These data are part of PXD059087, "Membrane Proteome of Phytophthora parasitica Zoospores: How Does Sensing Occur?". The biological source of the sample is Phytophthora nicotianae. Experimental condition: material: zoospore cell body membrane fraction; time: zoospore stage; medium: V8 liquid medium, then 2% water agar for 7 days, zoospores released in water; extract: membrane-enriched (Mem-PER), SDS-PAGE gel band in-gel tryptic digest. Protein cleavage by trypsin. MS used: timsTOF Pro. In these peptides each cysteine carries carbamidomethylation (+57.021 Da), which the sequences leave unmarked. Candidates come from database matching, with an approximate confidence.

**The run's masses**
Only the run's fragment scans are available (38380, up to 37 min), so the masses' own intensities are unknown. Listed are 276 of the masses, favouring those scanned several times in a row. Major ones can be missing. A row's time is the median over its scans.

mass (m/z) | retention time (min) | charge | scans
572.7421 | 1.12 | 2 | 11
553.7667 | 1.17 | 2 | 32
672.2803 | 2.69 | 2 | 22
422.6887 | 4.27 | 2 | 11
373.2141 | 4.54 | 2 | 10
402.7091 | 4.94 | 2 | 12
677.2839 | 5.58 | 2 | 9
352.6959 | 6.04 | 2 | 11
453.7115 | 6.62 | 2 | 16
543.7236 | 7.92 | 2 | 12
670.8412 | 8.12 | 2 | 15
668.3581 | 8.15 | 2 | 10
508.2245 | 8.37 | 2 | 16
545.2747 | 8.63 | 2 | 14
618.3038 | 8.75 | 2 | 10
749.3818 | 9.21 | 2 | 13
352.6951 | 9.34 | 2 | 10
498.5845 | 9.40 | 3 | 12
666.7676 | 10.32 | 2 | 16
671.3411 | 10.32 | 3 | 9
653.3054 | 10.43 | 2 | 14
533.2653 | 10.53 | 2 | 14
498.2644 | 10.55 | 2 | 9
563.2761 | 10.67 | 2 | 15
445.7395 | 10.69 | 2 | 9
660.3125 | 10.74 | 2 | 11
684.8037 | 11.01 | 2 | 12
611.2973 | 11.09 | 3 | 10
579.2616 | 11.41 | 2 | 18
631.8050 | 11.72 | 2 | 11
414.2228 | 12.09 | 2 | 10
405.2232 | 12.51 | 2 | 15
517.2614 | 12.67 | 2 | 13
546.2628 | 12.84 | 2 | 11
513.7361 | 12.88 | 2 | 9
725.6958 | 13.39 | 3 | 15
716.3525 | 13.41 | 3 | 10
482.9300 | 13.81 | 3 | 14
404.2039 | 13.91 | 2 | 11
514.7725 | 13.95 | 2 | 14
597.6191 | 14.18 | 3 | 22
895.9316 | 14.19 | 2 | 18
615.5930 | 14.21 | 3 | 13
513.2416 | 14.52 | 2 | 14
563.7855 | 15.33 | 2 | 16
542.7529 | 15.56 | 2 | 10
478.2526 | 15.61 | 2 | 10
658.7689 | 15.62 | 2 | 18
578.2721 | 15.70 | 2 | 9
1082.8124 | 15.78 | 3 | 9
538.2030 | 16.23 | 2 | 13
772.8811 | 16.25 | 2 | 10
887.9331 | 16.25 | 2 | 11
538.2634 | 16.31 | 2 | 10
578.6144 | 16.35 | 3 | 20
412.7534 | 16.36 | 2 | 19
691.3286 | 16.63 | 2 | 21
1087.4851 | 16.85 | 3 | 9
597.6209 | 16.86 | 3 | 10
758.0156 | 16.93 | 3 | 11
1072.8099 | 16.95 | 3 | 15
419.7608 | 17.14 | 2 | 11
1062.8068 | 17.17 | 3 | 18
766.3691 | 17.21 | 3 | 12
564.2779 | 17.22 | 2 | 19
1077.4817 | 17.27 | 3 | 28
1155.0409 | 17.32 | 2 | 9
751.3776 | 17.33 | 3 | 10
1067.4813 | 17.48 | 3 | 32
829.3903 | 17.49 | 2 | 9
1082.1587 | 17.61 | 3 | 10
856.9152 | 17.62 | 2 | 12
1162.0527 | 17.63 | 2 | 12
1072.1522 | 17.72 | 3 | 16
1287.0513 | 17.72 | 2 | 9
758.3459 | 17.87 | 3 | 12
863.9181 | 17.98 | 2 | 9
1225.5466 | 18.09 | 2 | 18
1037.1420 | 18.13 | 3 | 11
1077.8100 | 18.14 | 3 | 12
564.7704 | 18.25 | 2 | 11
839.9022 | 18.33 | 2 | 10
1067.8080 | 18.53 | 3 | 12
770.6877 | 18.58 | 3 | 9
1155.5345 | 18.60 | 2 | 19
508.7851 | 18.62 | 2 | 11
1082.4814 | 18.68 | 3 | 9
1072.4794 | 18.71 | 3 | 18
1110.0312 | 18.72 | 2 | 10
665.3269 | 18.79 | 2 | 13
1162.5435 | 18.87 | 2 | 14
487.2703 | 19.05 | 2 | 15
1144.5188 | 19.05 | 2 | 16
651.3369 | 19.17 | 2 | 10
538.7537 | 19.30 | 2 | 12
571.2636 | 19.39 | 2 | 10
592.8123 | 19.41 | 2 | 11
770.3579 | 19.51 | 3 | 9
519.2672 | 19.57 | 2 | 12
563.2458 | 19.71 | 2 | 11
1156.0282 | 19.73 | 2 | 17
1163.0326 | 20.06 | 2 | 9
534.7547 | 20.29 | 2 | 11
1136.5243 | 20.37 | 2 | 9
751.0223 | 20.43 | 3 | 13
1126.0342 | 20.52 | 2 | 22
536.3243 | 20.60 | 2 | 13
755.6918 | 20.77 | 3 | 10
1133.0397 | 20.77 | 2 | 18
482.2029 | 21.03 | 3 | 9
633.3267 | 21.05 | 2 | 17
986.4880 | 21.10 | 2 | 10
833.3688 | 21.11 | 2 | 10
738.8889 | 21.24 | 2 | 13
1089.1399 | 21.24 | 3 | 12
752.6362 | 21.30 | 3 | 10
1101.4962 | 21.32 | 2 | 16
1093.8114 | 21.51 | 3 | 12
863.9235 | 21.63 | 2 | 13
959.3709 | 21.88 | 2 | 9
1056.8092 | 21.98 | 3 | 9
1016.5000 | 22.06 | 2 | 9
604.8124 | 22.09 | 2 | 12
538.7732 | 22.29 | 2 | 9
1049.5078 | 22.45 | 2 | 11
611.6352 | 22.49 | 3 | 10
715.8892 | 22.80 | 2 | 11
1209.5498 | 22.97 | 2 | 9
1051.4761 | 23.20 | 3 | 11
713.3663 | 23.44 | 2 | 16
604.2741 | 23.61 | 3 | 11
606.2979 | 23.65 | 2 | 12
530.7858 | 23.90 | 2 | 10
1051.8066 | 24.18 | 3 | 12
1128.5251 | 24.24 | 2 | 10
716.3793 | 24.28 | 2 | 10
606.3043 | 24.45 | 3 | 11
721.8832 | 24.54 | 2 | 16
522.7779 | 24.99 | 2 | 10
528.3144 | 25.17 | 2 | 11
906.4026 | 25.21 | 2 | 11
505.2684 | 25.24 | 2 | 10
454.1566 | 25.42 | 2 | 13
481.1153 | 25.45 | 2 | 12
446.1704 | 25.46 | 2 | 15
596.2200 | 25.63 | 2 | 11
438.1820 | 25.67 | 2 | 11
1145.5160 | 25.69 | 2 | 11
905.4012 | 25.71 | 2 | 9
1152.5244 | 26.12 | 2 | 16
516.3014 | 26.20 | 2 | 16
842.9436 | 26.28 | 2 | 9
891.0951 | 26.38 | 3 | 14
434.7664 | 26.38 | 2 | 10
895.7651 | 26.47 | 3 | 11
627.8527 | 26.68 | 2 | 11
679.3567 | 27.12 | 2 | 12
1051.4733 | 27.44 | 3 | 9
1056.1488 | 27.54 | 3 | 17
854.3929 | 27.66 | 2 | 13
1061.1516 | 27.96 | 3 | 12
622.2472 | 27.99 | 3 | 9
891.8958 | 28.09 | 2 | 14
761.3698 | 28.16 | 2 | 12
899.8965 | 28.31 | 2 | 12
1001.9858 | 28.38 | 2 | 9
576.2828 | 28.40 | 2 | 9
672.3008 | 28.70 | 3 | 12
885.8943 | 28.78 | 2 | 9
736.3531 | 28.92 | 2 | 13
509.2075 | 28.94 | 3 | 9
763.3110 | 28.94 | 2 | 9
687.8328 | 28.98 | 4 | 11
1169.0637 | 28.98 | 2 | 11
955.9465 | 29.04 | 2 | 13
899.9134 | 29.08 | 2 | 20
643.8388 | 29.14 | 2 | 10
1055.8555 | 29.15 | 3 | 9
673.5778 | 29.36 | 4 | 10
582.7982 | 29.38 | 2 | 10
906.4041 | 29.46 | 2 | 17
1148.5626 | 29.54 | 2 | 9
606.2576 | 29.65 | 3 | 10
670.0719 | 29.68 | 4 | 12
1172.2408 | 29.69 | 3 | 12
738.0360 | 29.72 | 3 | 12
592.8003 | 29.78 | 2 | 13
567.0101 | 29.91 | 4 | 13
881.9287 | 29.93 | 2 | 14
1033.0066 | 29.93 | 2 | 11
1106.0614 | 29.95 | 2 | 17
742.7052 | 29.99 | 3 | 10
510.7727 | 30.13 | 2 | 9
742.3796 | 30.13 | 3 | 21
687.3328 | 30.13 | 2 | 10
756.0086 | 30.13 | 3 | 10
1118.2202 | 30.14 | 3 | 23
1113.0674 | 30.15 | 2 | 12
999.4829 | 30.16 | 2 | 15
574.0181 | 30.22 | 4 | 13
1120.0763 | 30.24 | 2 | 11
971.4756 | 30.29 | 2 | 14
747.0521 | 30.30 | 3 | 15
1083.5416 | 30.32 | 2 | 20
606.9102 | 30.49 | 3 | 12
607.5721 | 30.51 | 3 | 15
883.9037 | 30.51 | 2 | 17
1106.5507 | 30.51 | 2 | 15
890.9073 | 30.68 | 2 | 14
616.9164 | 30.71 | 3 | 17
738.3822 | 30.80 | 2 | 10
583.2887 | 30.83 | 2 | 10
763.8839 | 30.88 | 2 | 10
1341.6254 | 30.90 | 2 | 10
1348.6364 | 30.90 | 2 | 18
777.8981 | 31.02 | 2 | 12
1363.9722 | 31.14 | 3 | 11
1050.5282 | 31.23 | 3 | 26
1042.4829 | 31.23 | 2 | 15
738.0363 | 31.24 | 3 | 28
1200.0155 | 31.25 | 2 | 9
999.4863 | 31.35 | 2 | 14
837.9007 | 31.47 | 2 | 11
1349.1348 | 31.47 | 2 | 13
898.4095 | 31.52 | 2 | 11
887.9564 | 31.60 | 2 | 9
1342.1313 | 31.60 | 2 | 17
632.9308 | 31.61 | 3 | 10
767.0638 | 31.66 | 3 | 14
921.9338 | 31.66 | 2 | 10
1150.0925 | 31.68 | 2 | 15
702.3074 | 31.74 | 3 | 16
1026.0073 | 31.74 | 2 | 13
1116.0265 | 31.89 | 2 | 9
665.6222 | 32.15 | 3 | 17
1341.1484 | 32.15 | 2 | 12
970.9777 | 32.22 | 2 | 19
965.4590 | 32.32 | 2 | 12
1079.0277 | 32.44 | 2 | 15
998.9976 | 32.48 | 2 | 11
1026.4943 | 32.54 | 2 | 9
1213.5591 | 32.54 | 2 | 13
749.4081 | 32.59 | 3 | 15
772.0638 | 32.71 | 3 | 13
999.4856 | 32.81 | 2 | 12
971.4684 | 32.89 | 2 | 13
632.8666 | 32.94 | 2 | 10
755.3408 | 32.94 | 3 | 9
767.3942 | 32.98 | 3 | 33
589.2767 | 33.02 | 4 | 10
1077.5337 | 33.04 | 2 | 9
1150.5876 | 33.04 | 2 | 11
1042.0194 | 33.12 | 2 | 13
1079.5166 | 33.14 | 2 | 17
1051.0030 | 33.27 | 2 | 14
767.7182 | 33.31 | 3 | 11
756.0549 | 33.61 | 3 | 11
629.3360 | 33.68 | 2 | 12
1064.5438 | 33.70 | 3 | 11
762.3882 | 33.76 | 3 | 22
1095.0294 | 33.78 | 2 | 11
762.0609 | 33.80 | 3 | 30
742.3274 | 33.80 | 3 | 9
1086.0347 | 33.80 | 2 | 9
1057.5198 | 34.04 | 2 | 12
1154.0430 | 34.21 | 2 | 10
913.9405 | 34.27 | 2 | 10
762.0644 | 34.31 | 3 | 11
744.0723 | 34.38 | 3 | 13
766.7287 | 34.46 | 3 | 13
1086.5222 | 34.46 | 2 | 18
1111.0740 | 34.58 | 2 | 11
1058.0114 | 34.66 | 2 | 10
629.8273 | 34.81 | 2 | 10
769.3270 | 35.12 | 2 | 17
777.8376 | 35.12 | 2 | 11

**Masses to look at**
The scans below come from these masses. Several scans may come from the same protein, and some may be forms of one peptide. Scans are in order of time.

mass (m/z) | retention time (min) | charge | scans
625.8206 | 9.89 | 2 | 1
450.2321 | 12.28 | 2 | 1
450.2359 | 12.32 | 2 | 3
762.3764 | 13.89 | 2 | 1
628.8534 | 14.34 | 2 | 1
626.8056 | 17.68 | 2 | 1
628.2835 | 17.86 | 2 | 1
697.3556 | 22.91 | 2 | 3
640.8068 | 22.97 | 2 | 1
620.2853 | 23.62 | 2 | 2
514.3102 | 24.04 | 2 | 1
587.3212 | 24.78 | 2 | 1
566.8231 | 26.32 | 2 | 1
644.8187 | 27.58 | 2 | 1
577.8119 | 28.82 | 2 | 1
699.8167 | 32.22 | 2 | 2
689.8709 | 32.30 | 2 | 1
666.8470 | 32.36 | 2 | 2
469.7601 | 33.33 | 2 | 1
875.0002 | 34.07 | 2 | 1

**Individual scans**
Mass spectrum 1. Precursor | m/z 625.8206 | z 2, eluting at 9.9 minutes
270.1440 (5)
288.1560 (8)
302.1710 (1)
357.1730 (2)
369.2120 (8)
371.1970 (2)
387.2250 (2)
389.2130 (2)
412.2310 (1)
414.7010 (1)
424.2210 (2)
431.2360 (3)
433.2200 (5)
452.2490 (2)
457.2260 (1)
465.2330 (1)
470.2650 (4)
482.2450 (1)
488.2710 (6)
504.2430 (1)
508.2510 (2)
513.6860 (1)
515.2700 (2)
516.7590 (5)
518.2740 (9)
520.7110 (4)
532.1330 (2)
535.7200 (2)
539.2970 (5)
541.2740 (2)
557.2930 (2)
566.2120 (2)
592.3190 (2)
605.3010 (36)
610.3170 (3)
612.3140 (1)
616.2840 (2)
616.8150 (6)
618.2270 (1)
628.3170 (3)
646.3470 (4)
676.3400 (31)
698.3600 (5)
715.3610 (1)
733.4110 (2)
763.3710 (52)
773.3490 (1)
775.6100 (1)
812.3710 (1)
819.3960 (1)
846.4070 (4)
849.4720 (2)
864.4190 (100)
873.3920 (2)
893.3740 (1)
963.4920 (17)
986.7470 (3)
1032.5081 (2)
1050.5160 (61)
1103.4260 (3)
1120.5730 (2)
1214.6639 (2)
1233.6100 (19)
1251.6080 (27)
First choice: SISVTSASSQQR
Reliability: 0.99
Fragment assignments: b3-H2O 270.1440; b3 288.1560; b4-H2O 369.2120; b4 387.2250; y3 431.2360; b5-H2O 470.2650; y9²⁺ 482.2450; b5 488.2710; y10-H2O²⁺ 516.7590; y4 518.2740; b6-H2O 557.2930; y5 605.3010; prec-H2O²⁺ 616.8150; b7 646.3470; y6 676.3400; b8-H2O 715.3610; y7 763.3710; y8-H2O 846.4070; y8 864.4190; y9 963.4920; y10-H2O 1032.5081; y10 1050.5160

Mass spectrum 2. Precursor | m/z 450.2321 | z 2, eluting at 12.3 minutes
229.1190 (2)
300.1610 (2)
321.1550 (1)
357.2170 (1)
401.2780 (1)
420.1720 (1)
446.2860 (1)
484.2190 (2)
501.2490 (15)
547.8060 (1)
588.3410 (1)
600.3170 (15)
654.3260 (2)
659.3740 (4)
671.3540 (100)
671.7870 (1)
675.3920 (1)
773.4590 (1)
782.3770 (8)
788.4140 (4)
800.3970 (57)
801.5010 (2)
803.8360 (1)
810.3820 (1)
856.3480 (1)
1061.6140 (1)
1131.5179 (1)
First choice: VEAVYYR
Reliability: 0.99
Fragment assignments: b2 229.1190; y2-NH3 321.1550; y3-NH3 484.2190; y3 501.2490; y4 600.3170; y5-NH3 654.3260; y5 671.3540; y6 800.3970

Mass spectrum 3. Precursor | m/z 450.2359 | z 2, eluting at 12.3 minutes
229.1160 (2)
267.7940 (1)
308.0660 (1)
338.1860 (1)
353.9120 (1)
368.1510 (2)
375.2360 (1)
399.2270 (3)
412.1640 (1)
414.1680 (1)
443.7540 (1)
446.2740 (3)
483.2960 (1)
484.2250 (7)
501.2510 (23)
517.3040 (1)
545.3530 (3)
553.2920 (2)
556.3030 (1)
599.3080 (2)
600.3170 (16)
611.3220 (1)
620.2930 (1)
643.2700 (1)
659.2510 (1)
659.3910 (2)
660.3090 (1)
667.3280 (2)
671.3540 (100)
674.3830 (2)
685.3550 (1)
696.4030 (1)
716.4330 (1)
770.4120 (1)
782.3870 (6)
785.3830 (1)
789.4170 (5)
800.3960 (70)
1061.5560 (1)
Same precursor as scan 2 and at about the same time. Recurring here: scan 2's b2, y3, y4, y5 and y6.
First choice: VEAVYYR
Reliability: 0.99
Fragment assignments: b2 229.1160; y2 338.1860; b4 399.2270; y3-NH3 484.2250; y3 501.2510; y4 600.3170; y5 671.3540; y6-H2O 782.3870; y6 800.3960

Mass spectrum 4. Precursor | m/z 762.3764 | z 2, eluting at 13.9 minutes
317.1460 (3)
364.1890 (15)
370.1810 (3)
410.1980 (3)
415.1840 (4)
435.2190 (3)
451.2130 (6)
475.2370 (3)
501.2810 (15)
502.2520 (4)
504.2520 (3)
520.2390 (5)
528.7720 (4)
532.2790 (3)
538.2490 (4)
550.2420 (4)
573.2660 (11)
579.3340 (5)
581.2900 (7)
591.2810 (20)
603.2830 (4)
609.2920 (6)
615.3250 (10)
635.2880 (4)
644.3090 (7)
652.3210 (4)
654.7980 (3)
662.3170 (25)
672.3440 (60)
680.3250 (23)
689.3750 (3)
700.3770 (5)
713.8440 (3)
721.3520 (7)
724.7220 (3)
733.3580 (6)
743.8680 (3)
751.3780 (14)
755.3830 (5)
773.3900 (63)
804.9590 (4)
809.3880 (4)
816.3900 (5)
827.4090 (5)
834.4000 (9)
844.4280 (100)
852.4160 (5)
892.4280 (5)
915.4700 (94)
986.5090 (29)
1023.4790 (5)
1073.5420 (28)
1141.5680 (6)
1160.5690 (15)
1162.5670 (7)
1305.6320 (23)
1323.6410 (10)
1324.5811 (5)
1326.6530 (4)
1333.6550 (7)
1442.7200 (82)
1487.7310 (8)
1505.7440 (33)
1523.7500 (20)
First choice: SIYSSAAATGNPSAAR
Reliability: 0.99
Fragment assignments: int. SSAA 317.1460; b3 364.1890; b4 451.2130; y5 501.2810; b5-H2O 520.2390; b5 538.2490; b6-H2O 591.2810; b6 609.2920; y6 615.3250; y14²⁺ 662.3170; y7 672.3440; b7 680.3250; b8-H2O 733.3580; b8 751.3780; y8-H2O 755.3830; y8 773.3900; y9-NH3 827.4090; b9-H2O 834.4000; y9 844.4280; b9 852.4160; y10 915.4700; y11 986.5090; b11 1023.4790; y12 1073.5420; y13 1160.5690; y14-H2O 1305.6320; y14 1323.6410; prec 1523.7500

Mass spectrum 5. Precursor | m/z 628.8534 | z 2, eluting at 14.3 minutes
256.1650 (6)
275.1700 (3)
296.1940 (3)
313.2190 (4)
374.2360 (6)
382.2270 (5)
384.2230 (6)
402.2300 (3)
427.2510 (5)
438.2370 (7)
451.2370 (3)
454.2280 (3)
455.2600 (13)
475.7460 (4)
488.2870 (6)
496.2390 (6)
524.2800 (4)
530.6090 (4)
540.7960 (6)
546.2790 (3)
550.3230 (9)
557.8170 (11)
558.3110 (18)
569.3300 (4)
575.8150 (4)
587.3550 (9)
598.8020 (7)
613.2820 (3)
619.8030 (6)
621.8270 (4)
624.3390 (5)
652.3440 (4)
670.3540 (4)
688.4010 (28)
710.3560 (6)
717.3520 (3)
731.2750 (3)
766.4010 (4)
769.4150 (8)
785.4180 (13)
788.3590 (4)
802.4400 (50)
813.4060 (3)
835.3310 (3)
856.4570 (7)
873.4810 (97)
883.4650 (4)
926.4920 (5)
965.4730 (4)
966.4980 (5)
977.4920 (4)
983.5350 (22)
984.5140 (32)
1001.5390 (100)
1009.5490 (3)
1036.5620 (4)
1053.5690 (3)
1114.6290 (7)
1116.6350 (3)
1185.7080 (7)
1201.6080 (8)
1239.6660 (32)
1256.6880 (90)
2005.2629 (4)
First choice: AALQANTVNVAGK
Reliability: 0.99
Fragment assignments: b3 256.1650; y3 275.1700; y4 374.2360; b4 384.2230; b5-NH3 438.2370; b5 455.2600; y5 488.2870; y11²⁺ 557.8170; y6 587.3550; b7-H2O 652.3440; b7 670.3540; y7 688.4010; b8 769.4150; y8-NH3 785.4180; y8 802.4400; y9-NH3 856.4570; y9 873.4810; b9 883.4650; y10-H2O 983.5350; y10-NH3 984.5140; y10 1001.5390; b11-NH3 1036.5620; b11 1053.5690; y11 1114.6290

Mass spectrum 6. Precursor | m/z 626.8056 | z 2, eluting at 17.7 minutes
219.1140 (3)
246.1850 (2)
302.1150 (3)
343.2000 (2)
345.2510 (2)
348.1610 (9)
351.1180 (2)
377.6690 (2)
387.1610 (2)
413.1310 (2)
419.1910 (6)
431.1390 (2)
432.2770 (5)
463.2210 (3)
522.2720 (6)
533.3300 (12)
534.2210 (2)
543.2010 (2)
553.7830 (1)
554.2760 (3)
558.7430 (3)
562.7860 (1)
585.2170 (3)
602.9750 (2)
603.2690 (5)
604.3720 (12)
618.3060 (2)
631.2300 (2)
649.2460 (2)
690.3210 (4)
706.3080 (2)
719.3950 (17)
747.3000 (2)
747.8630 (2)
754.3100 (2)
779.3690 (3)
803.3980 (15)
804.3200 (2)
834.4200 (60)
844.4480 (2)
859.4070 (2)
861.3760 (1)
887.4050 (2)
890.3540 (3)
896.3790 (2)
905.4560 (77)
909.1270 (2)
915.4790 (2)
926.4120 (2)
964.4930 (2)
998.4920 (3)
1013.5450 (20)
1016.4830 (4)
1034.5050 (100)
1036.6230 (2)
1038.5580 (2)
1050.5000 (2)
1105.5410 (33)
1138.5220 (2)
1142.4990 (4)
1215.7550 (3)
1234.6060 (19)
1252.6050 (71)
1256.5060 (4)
First choice: FAEADDATSVVK
Reliability: 0.99
Fragment assignments: b2 219.1140; y2 246.1850; y3 345.2510; b3 348.1610; b4 419.1910; int. EADD 431.1390; y4 432.2770; y5 533.3300; b5 534.2210; y6 604.3720; b6-H2O 631.2300; b6 649.2460; y7 719.3950; y8 834.4200; b9-H2O 890.3540; y9 905.4560; y10-H2O 1016.4830; y10 1034.5050; y11 1105.5410; prec 1252.6050

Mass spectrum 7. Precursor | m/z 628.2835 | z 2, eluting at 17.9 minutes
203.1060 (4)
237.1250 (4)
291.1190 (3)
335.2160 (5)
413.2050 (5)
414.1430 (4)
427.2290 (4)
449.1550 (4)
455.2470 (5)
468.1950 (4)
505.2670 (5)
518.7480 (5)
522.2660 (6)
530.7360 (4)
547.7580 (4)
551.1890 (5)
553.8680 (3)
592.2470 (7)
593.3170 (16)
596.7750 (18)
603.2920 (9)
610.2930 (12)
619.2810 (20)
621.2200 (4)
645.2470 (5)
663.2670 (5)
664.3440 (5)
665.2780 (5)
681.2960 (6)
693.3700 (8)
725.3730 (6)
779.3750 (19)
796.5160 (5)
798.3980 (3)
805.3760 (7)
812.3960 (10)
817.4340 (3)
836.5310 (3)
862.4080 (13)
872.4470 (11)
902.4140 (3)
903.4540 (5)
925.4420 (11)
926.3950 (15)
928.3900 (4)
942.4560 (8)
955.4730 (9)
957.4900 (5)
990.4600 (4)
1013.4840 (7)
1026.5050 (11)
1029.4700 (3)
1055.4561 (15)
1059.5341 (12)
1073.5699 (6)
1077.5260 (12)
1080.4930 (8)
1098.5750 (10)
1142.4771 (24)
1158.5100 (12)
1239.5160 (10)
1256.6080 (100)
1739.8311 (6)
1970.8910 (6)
First choice: LSEM[Oxidation]DAAAFER
Reliability: 0.99
Fragment assignments: b4-CH4SO 413.2050; y4 522.2660; prec-H2O²⁺ 619.2810; b6-H2O 645.2470; b6 663.2670; y6 664.3440; y7 779.3750; y8-CH4SO 862.4080; y8 926.3950; y9 1055.4561; y10 1142.4771

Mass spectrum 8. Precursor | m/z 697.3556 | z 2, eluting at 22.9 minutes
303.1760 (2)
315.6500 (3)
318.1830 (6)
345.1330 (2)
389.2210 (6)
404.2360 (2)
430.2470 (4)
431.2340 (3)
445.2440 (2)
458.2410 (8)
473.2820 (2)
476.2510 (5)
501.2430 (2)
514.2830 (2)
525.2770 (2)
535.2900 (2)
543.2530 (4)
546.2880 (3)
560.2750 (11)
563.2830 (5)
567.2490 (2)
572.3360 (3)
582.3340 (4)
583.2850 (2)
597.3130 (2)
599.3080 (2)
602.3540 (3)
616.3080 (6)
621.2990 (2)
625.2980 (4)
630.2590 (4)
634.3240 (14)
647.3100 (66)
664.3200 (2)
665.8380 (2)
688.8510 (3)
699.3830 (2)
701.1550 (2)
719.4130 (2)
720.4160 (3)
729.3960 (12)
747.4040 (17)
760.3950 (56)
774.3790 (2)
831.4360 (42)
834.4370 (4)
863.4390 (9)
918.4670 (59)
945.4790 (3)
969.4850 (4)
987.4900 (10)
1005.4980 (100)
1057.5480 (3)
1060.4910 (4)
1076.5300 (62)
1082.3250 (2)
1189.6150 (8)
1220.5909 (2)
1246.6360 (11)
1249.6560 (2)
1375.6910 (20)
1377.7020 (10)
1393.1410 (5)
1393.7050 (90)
First choice: FGLASSALSQEQR
Reliability: 0.99
Fragment assignments: y2 303.1760; b3 318.1830; b4 389.2210; b5-H2O 458.2410; b5 476.2510; a6 535.2900; y4-NH3 543.2530; y4 560.2750; b6 563.2830; b7-H2O 616.3080; b7 634.3240; y5 647.3100; prec-NH3²⁺ 688.8510; a8 719.4130; b8-H2O 729.3960; b8 747.4040; y6 760.3950; y7 831.4360; b9 834.4370; y8 918.4670; b10-NH3 945.4790; y9-H2O 987.4900; y9 1005.4980; y10 1076.5300; y11 1189.6150; y12 1246.6360; prec 1393.7050

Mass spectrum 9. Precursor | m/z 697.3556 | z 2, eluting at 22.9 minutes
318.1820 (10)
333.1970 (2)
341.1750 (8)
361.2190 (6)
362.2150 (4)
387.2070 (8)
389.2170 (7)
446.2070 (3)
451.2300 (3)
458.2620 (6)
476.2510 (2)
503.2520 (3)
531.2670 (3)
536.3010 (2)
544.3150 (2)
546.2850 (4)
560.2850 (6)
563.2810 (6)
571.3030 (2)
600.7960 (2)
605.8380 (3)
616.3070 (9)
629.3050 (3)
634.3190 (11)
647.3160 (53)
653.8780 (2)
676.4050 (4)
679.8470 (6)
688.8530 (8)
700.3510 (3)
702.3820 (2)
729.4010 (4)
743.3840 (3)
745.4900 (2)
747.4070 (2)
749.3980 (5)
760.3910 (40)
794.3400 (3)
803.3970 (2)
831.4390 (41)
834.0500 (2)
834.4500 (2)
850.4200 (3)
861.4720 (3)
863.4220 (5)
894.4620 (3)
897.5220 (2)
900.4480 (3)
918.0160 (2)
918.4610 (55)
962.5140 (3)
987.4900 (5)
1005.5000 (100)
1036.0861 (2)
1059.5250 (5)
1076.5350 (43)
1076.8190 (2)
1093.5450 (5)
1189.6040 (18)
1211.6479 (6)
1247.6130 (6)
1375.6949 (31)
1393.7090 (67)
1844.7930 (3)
The same precursor as scan 8 and at about the same time. Recurring here: scan 8's y4, y5, y6, y7, y8, y9, y10 and y11.
First choice: FGLASSALSQEQR
Reliability: 0.99
Fragment assignments: b3 318.1820; b4 389.2170; y8-NH3²⁺ 451.2300; b5 476.2510; y9²⁺ 503.2520; y4 560.2850; b6 563.2810; b7-H2O 616.3070; y5-H2O 629.3050; b7 634.3190; y5 647.3160; prec-NH3²⁺ 688.8530; b8-H2O 729.4010; b8 747.4070; y6 760.3910; y7 831.4390; b9 834.4500; y8-H2O 900.4480; y8 918.4610; y9-H2O 987.4900; y9 1005.5000; y10-NH3 1059.5250; y10 1076.5350; y11 1189.6040; prec 1393.7090

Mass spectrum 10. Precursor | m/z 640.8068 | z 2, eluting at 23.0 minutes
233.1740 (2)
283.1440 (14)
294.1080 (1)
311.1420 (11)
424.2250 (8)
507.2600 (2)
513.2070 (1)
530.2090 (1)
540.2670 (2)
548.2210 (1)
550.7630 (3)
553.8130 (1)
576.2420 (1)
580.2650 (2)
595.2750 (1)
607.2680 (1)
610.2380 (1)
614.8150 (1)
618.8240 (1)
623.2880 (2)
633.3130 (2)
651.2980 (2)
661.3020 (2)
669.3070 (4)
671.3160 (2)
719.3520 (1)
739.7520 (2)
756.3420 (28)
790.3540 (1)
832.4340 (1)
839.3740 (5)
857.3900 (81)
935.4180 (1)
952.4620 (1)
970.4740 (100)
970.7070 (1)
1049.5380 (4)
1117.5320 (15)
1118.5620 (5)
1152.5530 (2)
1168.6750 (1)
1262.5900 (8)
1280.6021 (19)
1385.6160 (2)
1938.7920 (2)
First choice: YFLTSETEYK
Reliability: 0.99
Fragment assignments: a2 283.1440; b2 311.1420; b3 424.2250; b4-H2O 507.2600; y4 540.2670; y9-NH3²⁺ 550.7630; y5-H2O 651.2980; y5 669.3070; y6 756.3420; y7-H2O 839.3740; y7 857.3900; y8-H2O 952.4620; y8 970.4740; y9 1117.5320; prec 1280.6021

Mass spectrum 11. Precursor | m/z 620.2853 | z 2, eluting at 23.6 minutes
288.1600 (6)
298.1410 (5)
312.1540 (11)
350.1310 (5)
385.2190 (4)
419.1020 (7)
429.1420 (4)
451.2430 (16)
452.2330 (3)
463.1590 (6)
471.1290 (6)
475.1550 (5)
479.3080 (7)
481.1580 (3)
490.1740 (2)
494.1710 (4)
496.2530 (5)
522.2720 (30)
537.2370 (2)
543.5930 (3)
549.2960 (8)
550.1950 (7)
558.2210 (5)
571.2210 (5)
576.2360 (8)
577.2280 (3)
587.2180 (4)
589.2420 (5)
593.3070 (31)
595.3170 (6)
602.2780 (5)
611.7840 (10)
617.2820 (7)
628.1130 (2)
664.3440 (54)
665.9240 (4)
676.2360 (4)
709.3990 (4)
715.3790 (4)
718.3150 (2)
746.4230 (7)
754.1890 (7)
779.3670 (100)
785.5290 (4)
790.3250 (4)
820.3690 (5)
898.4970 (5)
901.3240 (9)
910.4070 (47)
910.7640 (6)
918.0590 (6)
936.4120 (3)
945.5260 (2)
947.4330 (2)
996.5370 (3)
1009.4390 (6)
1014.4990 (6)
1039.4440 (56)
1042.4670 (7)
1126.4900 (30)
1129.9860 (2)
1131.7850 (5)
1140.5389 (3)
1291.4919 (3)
Compared with scan 7, this peptide measures about 16.00 Da lighter. The peaks in common include scan 7's y4, y6 and y7. Moved by the same mass: that scan's y8 to 910.4070, y9 to 1039.4440, y10 to 1126.4900.
First choice: LSEMDAAAFER
Reliability: 0.99
Fragment assignments: b3-H2O 312.1540; y4 522.2720; b5-H2O 558.2210; b5 576.2360; y5 593.3070; prec-NH3²⁺ 611.7840; y6 664.3440; b7 718.3150; y7 779.3670; y8 910.4070; b9 936.4120; y9 1039.4440; y10 1126.4900

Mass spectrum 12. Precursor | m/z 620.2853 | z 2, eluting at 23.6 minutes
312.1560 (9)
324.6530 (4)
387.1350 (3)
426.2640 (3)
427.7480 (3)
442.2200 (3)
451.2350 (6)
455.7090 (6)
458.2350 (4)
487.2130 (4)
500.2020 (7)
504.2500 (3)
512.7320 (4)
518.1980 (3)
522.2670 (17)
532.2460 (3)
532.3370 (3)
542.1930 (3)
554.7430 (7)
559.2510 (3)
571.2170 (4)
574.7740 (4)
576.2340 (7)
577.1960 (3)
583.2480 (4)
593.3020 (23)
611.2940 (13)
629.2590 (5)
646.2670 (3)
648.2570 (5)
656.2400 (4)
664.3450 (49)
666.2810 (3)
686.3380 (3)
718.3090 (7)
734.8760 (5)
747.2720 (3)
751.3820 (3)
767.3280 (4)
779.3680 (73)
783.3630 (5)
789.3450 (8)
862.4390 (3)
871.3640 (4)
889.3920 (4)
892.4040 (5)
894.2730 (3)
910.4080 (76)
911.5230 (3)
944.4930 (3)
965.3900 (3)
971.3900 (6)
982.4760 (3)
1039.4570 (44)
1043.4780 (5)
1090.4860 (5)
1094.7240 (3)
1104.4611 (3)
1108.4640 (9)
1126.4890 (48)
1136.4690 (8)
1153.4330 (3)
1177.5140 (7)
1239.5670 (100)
The same precursor as scan 11 and at about the same time. Recurring here: that scan's b7, y4, y5, y6, y7, y8, y9 and y10.
First choice: LSEMDAAAFER
Reliability: 0.99
Fragment assignments: b3-H2O 312.1560; y3 451.2350; y8²⁺ 455.7090; y4-H2O 504.2500; y4 522.2670; y10-H2O²⁺ 554.7430; b5 576.2340; y5 593.3020; b6-H2O 629.2590; y6 664.3450; b7 718.3090; y7 779.3680; b8 789.3450; y8-H2O 892.4040; y8 910.4080; y9 1039.4570; y10-H2O 1108.4640; y10 1126.4890; prec 1239.5670

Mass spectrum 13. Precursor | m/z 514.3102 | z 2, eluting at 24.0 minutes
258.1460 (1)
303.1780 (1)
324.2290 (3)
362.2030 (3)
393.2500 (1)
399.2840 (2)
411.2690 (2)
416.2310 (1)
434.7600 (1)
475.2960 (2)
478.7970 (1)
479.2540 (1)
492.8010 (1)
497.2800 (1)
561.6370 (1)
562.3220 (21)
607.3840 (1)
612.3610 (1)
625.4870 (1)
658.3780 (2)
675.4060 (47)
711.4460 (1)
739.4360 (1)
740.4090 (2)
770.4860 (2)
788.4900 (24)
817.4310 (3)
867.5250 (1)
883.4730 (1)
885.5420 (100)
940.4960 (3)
First choice: AAPLLSITNK
Reliability: 0.99
Fragment assignments: int. PLL 324.2290; y3 362.2030; y8-NH3²⁺ 434.7600; y9²⁺ 478.7970; y5 562.3220; y6-NH3 658.3780; y6 675.4060; y7-H2O 770.4860; y7 788.4900; y8-H2O 867.5250; y8 885.5420

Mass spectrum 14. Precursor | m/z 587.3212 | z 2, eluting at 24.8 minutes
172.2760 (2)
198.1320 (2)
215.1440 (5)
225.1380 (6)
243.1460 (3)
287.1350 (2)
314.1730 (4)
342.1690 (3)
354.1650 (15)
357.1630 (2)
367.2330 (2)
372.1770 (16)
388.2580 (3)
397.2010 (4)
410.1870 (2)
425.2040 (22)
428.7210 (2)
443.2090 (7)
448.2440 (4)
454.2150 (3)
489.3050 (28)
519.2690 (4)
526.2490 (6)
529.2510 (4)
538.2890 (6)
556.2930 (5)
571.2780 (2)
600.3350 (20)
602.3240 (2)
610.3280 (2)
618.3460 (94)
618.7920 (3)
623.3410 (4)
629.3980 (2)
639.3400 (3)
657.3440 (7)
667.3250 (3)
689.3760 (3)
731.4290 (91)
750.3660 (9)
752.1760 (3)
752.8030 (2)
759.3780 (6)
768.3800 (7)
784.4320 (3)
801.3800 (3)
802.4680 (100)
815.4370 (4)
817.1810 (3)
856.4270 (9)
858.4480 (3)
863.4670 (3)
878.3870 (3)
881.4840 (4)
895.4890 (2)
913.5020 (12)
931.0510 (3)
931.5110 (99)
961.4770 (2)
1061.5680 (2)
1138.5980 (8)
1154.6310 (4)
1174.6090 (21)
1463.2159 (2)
First choice: ELEALETIQK
Reliability: 0.99
Fragment assignments: int. LEA 314.1730; b3-H2O 354.1650; b3 372.1770; y3 388.2580; b4-H2O 425.2040; b4 443.2090; y4 489.3050; b5-H2O 538.2890; b5 556.2930; y5-H2O 600.3350; y5 618.3460; b6-H2O 667.3250; y6 731.4290; b7-H2O 768.3800; y7 802.4680; y8-H2O 913.5020; y8 931.5110

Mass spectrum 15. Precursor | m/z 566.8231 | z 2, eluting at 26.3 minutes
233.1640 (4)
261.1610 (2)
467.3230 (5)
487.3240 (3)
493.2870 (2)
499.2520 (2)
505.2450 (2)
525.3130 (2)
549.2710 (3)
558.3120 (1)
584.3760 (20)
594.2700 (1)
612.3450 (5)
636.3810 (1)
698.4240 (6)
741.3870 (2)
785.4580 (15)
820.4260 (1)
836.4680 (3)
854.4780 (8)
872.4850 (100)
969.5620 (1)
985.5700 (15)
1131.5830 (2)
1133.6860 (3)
First choice: FLSSNPLLNK
Reliability: 0.99
Fragment assignments: a2 233.1640; b2 261.1610; y4 487.3240; y9²⁺ 493.2870; b5 549.2710; prec-NH3²⁺ 558.3120; y5 584.3760; y6 698.4240; b7-H2O 741.3870; y7 785.4580; b8-H2O 854.4780; b8 872.4850; y9 985.5700

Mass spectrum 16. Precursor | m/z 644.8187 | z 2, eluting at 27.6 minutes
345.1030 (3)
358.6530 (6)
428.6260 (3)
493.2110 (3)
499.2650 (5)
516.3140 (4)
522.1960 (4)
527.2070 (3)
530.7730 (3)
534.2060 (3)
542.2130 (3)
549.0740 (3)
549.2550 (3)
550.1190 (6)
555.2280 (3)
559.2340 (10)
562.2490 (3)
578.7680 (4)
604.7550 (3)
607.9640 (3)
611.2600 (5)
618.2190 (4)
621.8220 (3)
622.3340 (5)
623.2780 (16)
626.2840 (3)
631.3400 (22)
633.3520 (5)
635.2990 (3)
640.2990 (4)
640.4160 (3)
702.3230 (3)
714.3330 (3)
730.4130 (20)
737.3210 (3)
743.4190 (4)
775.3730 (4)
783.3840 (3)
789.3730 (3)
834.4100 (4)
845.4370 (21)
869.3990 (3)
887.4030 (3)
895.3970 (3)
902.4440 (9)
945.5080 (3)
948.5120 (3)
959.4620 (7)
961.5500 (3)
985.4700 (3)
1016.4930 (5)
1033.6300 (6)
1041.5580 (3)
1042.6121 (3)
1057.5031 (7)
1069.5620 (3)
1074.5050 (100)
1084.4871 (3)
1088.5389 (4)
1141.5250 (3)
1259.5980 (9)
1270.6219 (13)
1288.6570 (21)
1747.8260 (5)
First choice: TIDNDVDLLDR
Reliability: 0.99
Fragment assignments: int. DND 345.1030; y4 516.3140; b5-NH3 542.2130; b5 559.2340; y5 631.3400; b6-H2O 640.2990; y6 730.4130; y7 845.4370; b8-NH3 869.3990; y9 1074.5050

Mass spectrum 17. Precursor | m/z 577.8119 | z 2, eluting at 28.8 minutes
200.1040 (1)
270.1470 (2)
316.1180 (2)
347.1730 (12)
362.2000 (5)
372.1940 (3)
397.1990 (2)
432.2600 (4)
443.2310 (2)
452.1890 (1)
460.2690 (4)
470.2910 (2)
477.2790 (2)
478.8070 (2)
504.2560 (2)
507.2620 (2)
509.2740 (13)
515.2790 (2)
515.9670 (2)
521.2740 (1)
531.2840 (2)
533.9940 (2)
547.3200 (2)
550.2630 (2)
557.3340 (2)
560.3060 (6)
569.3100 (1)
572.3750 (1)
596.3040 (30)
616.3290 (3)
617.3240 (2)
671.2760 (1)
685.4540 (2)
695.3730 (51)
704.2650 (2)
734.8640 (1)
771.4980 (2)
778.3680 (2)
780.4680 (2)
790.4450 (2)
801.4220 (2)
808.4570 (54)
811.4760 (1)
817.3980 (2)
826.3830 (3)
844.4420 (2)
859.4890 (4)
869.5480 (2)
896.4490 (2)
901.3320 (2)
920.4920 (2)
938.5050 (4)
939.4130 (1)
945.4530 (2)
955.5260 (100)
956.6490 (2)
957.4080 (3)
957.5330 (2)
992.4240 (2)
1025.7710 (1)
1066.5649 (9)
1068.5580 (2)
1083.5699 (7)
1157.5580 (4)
First choice: AQFIVSFTNK
Reliability: 0.99
Fragment assignments: b2 200.1040; b3 347.1730; y3 362.2000; b4-NH3 443.2310; y4 509.2740; prec-NH3²⁺ 569.3100; y5 596.3040; y6 695.3730; y7-H2O 790.4450; y7 808.4570; y8-NH3 938.5050; y8 955.5260; y9-NH3 1066.5649; y9 1083.5699

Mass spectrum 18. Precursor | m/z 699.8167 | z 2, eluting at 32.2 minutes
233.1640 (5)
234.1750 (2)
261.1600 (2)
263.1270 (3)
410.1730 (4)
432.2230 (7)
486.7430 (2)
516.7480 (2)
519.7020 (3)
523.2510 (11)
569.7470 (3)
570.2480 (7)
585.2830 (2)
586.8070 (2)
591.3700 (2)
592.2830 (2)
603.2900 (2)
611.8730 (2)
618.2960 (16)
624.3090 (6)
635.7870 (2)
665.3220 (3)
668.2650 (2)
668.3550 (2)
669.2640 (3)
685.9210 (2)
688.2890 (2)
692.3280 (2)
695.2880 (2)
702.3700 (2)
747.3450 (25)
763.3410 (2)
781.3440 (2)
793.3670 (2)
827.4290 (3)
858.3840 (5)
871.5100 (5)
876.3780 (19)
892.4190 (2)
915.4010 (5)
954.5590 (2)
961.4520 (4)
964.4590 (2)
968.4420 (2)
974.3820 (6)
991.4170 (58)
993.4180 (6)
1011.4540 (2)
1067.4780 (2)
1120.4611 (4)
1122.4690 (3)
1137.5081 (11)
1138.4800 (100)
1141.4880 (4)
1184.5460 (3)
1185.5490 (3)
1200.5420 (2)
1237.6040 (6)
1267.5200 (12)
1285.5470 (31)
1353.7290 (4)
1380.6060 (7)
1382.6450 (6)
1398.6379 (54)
First choice: IFFDEEWEQR
Reliability: 0.99
Fragment assignments: a2 233.1640; b2 261.1600; int. FFD 410.1730; y3 432.2230; b4 523.2510; y8²⁺ 569.7470; y4 618.2960; y5 747.3450; b6-H2O 763.3410; b6 781.3440; y6-H2O 858.3840; y6 876.3780; y7-NH3 974.3820; y7 991.4170; y8-H2O 1120.4611; y8 1138.4800; y9-H2O 1267.5200; y9 1285.5470; prec 1398.6379

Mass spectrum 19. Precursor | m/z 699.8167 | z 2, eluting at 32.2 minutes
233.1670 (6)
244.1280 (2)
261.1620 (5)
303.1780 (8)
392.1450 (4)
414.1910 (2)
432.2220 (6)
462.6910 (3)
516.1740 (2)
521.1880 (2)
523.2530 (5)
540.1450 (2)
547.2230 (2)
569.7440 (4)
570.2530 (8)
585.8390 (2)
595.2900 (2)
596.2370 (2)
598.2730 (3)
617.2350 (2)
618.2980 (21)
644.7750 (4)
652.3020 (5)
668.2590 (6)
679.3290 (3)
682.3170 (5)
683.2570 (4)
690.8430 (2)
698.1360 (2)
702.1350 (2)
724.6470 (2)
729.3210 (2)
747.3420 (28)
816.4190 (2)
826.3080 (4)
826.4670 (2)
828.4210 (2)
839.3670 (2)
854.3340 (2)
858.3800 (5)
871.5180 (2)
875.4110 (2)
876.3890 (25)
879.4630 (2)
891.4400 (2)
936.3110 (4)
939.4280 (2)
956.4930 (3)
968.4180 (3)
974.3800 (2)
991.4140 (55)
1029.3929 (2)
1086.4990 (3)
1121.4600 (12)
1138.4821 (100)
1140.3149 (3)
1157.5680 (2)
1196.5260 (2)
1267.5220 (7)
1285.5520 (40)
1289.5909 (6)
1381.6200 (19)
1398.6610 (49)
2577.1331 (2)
The same precursor as scan 18 and at about the same time. Recurring here: scan 18's y3, y4, y5, y6, y7, y8, y8²⁺ and y9.
First choice: IFFDEEWEQR
Reliability: 0.99
Fragment assignments: a2 233.1670; b2 261.1620; y2 303.1780; int. FDE 392.1450; y3 432.2220; int. FDEE 521.1880; b4 523.2530; y8²⁺ 569.7440; y4 618.2980; b5 652.3020; y5 747.3420; y6-H2O 858.3800; y6 876.3890; y7-NH3 974.3800; y7 991.4140; y8-NH3 1121.4600; y8 1138.4821; y9 1285.5520

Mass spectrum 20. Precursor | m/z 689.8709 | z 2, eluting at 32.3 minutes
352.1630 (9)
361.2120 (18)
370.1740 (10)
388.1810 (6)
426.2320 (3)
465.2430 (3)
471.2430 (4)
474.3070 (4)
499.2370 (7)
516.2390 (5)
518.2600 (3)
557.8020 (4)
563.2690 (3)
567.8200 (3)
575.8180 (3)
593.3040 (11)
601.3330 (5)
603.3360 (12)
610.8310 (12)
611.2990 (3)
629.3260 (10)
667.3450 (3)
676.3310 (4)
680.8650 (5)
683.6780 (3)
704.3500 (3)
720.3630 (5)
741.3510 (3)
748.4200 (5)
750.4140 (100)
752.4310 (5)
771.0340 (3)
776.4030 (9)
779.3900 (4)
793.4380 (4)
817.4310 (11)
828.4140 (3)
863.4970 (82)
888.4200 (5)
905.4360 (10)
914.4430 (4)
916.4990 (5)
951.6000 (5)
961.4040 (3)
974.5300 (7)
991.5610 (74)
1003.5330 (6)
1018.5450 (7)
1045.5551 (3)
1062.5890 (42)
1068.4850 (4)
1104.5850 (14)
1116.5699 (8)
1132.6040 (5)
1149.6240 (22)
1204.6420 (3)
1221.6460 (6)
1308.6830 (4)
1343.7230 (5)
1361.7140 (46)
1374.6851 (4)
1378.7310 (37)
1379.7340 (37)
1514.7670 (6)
First choice: ASASAQLFEIVSR
Reliability: 0.99
Fragment assignments: b5-H2O 370.1740; b5 388.1810; y4 474.3070; b6 516.2390; int. QLFE 518.2600; a7 601.3330; y5 603.3360; y11²⁺ 610.8310; b7 629.3260; prec-H2O²⁺ 680.8650; y6 750.4140; b8 776.4030; y7 863.4970; b9-NH3 888.4200; b9 905.4360; y8-NH3 974.5300; y8 991.5610; y9-NH3 1045.5551; y9 1062.5890; y10-NH3 1132.6040; y10 1149.6240; b12 1204.6420; prec 1378.7310; prec 13C 1379.7340
Likely also present: YITSVLNSWAAR (2+), giving y6 704.3500; y7 817.4310; y8 916.4990; y9 1003.5330; y10 1104.5850

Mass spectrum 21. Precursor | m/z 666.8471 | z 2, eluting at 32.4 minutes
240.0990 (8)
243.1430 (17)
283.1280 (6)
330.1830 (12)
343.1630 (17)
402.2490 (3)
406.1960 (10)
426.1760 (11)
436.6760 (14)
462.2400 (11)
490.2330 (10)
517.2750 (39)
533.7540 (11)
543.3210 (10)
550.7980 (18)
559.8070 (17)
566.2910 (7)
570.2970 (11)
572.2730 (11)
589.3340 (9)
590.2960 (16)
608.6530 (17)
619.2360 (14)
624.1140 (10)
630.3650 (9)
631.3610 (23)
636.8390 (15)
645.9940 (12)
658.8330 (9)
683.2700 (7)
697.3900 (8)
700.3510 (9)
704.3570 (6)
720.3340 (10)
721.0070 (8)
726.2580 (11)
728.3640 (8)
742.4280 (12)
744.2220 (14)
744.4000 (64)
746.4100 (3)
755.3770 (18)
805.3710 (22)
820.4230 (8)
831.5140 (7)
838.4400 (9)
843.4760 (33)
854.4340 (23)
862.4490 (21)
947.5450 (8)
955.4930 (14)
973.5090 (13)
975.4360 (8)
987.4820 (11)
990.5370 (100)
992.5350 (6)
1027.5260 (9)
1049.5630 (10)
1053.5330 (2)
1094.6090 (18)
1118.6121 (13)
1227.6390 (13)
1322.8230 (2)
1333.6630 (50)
First choice: DVQFVNIDLNR
Reliability: 0.99
Fragment assignments: b3 343.1630; y3 402.2490; a4 462.2400; b4 490.2330; y4 517.2750; y9-H2O²⁺ 550.7980; y9²⁺ 559.8070; b5-NH3 572.2730; y5 630.3650; y6 744.4000; y7 843.4760; y8-NH3 973.5090; y8 990.5370; b9-NH3 1027.5260; y9 1118.6121

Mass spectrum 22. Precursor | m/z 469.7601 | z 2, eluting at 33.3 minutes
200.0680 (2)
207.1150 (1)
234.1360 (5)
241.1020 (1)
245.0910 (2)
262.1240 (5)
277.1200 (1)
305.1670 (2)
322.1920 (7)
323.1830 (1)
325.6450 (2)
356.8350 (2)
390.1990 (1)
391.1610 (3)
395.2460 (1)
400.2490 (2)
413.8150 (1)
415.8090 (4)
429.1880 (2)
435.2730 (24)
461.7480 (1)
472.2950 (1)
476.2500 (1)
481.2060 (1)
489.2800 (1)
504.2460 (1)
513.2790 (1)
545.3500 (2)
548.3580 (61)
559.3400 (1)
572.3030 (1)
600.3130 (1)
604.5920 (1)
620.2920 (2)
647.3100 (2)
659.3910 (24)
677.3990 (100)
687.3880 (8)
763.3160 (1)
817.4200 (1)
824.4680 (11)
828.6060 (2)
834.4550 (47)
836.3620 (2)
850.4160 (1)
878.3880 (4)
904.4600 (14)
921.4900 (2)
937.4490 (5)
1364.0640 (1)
First choice: NFELLFR
Reliability: 0.99
Fragment assignments: b2-NH3 245.0910; int. FE 277.1200; y2 322.1920; b3 391.1610; y3 435.2730; a4 476.2500; b4 504.2460; y4 548.3580; y5-H2O 659.3910; y5 677.3990; y6 824.4680

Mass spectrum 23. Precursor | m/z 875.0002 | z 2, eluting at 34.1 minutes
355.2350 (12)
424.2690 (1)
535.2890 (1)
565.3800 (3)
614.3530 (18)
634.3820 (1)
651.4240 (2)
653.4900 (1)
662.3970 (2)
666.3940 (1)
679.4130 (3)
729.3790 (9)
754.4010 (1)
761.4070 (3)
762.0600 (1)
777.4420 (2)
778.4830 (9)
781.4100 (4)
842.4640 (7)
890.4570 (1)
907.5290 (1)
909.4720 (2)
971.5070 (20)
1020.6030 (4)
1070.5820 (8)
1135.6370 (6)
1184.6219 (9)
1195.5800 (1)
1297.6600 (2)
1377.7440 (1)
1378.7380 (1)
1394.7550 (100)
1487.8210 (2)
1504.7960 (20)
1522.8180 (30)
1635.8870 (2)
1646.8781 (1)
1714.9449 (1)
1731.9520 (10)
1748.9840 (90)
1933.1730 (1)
First choice: not identified

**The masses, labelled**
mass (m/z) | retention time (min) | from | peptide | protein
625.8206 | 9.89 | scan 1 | SISVTSASSQQR | Uncharacterized protein (W2MZG4)
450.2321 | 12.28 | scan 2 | VEAVYYR | Uncharacterized protein (W2MZG4)
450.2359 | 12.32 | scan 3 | VEAVYYR | Uncharacterized protein (W2MZG4)
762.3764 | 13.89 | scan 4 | SIYSSAAATGNPSAAR | Uncharacterized protein (W2MZG4)
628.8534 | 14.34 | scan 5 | AALQANTVNVAGK | Uncharacterized protein (W2MZG4)
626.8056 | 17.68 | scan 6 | FAEADDATSVVK | Uncharacterized protein (W2MZG4)
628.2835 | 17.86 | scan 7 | LSEM[Oxidation]DAAAFER | Uncharacterized protein (W2MZG4)
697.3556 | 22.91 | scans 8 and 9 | FGLASSALSQEQR | Uncharacterized protein (W2MZG4)
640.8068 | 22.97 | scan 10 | YFLTSETEYK | Uncharacterized protein (W2MZG4)
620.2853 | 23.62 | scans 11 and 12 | LSEMDAAAFER | Uncharacterized protein (W2MZG4)
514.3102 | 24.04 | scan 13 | AAPLLSITNK | Uncharacterized protein (W2MZG4)
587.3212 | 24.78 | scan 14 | ELEALETIQK | Uncharacterized protein (W2MZG4)
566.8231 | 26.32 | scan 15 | FLSSNPLLNK | Uncharacterized protein (W2MZG4)
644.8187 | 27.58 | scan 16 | TIDNDVDLLDR | ATP-dependent 6-phosphofructokinase 6 (W2KZ33)
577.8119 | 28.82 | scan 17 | AQFIVSFTNK | Uncharacterized protein (W2MZG4)
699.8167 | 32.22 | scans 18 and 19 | IFFDEEWEQR | Uncharacterized protein (W2MZG4)
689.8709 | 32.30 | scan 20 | ASASAQLFEIVSR | Uncharacterized protein (W2MZG4)
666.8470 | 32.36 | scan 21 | DVQFVNIDLNR | Uncharacterized protein (W2MZG4)
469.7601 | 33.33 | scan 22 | NFELLFR | Uncharacterized protein (W2MZG4)
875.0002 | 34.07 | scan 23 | unknown | -

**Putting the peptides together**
- Scans 1, 2, 3, 4, 5, 6, 7, 8, 9, 10, 11, 12, 13, 14, 15, 17, 18, 19, 20, 21 and 22: 16 peptides of Uncharacterized protein (L914_13336, W2MZG4). These scans cover residues 64-76, 139-148, 169-178, 339-348, 377-388, 423-429, 640-649, 840-849, 937-947, 1445-1457, 1496-1511, 1540-1552, 1617-1627, 1711-1717, 1926-1935 and 2005-2016 of its 2106 residues.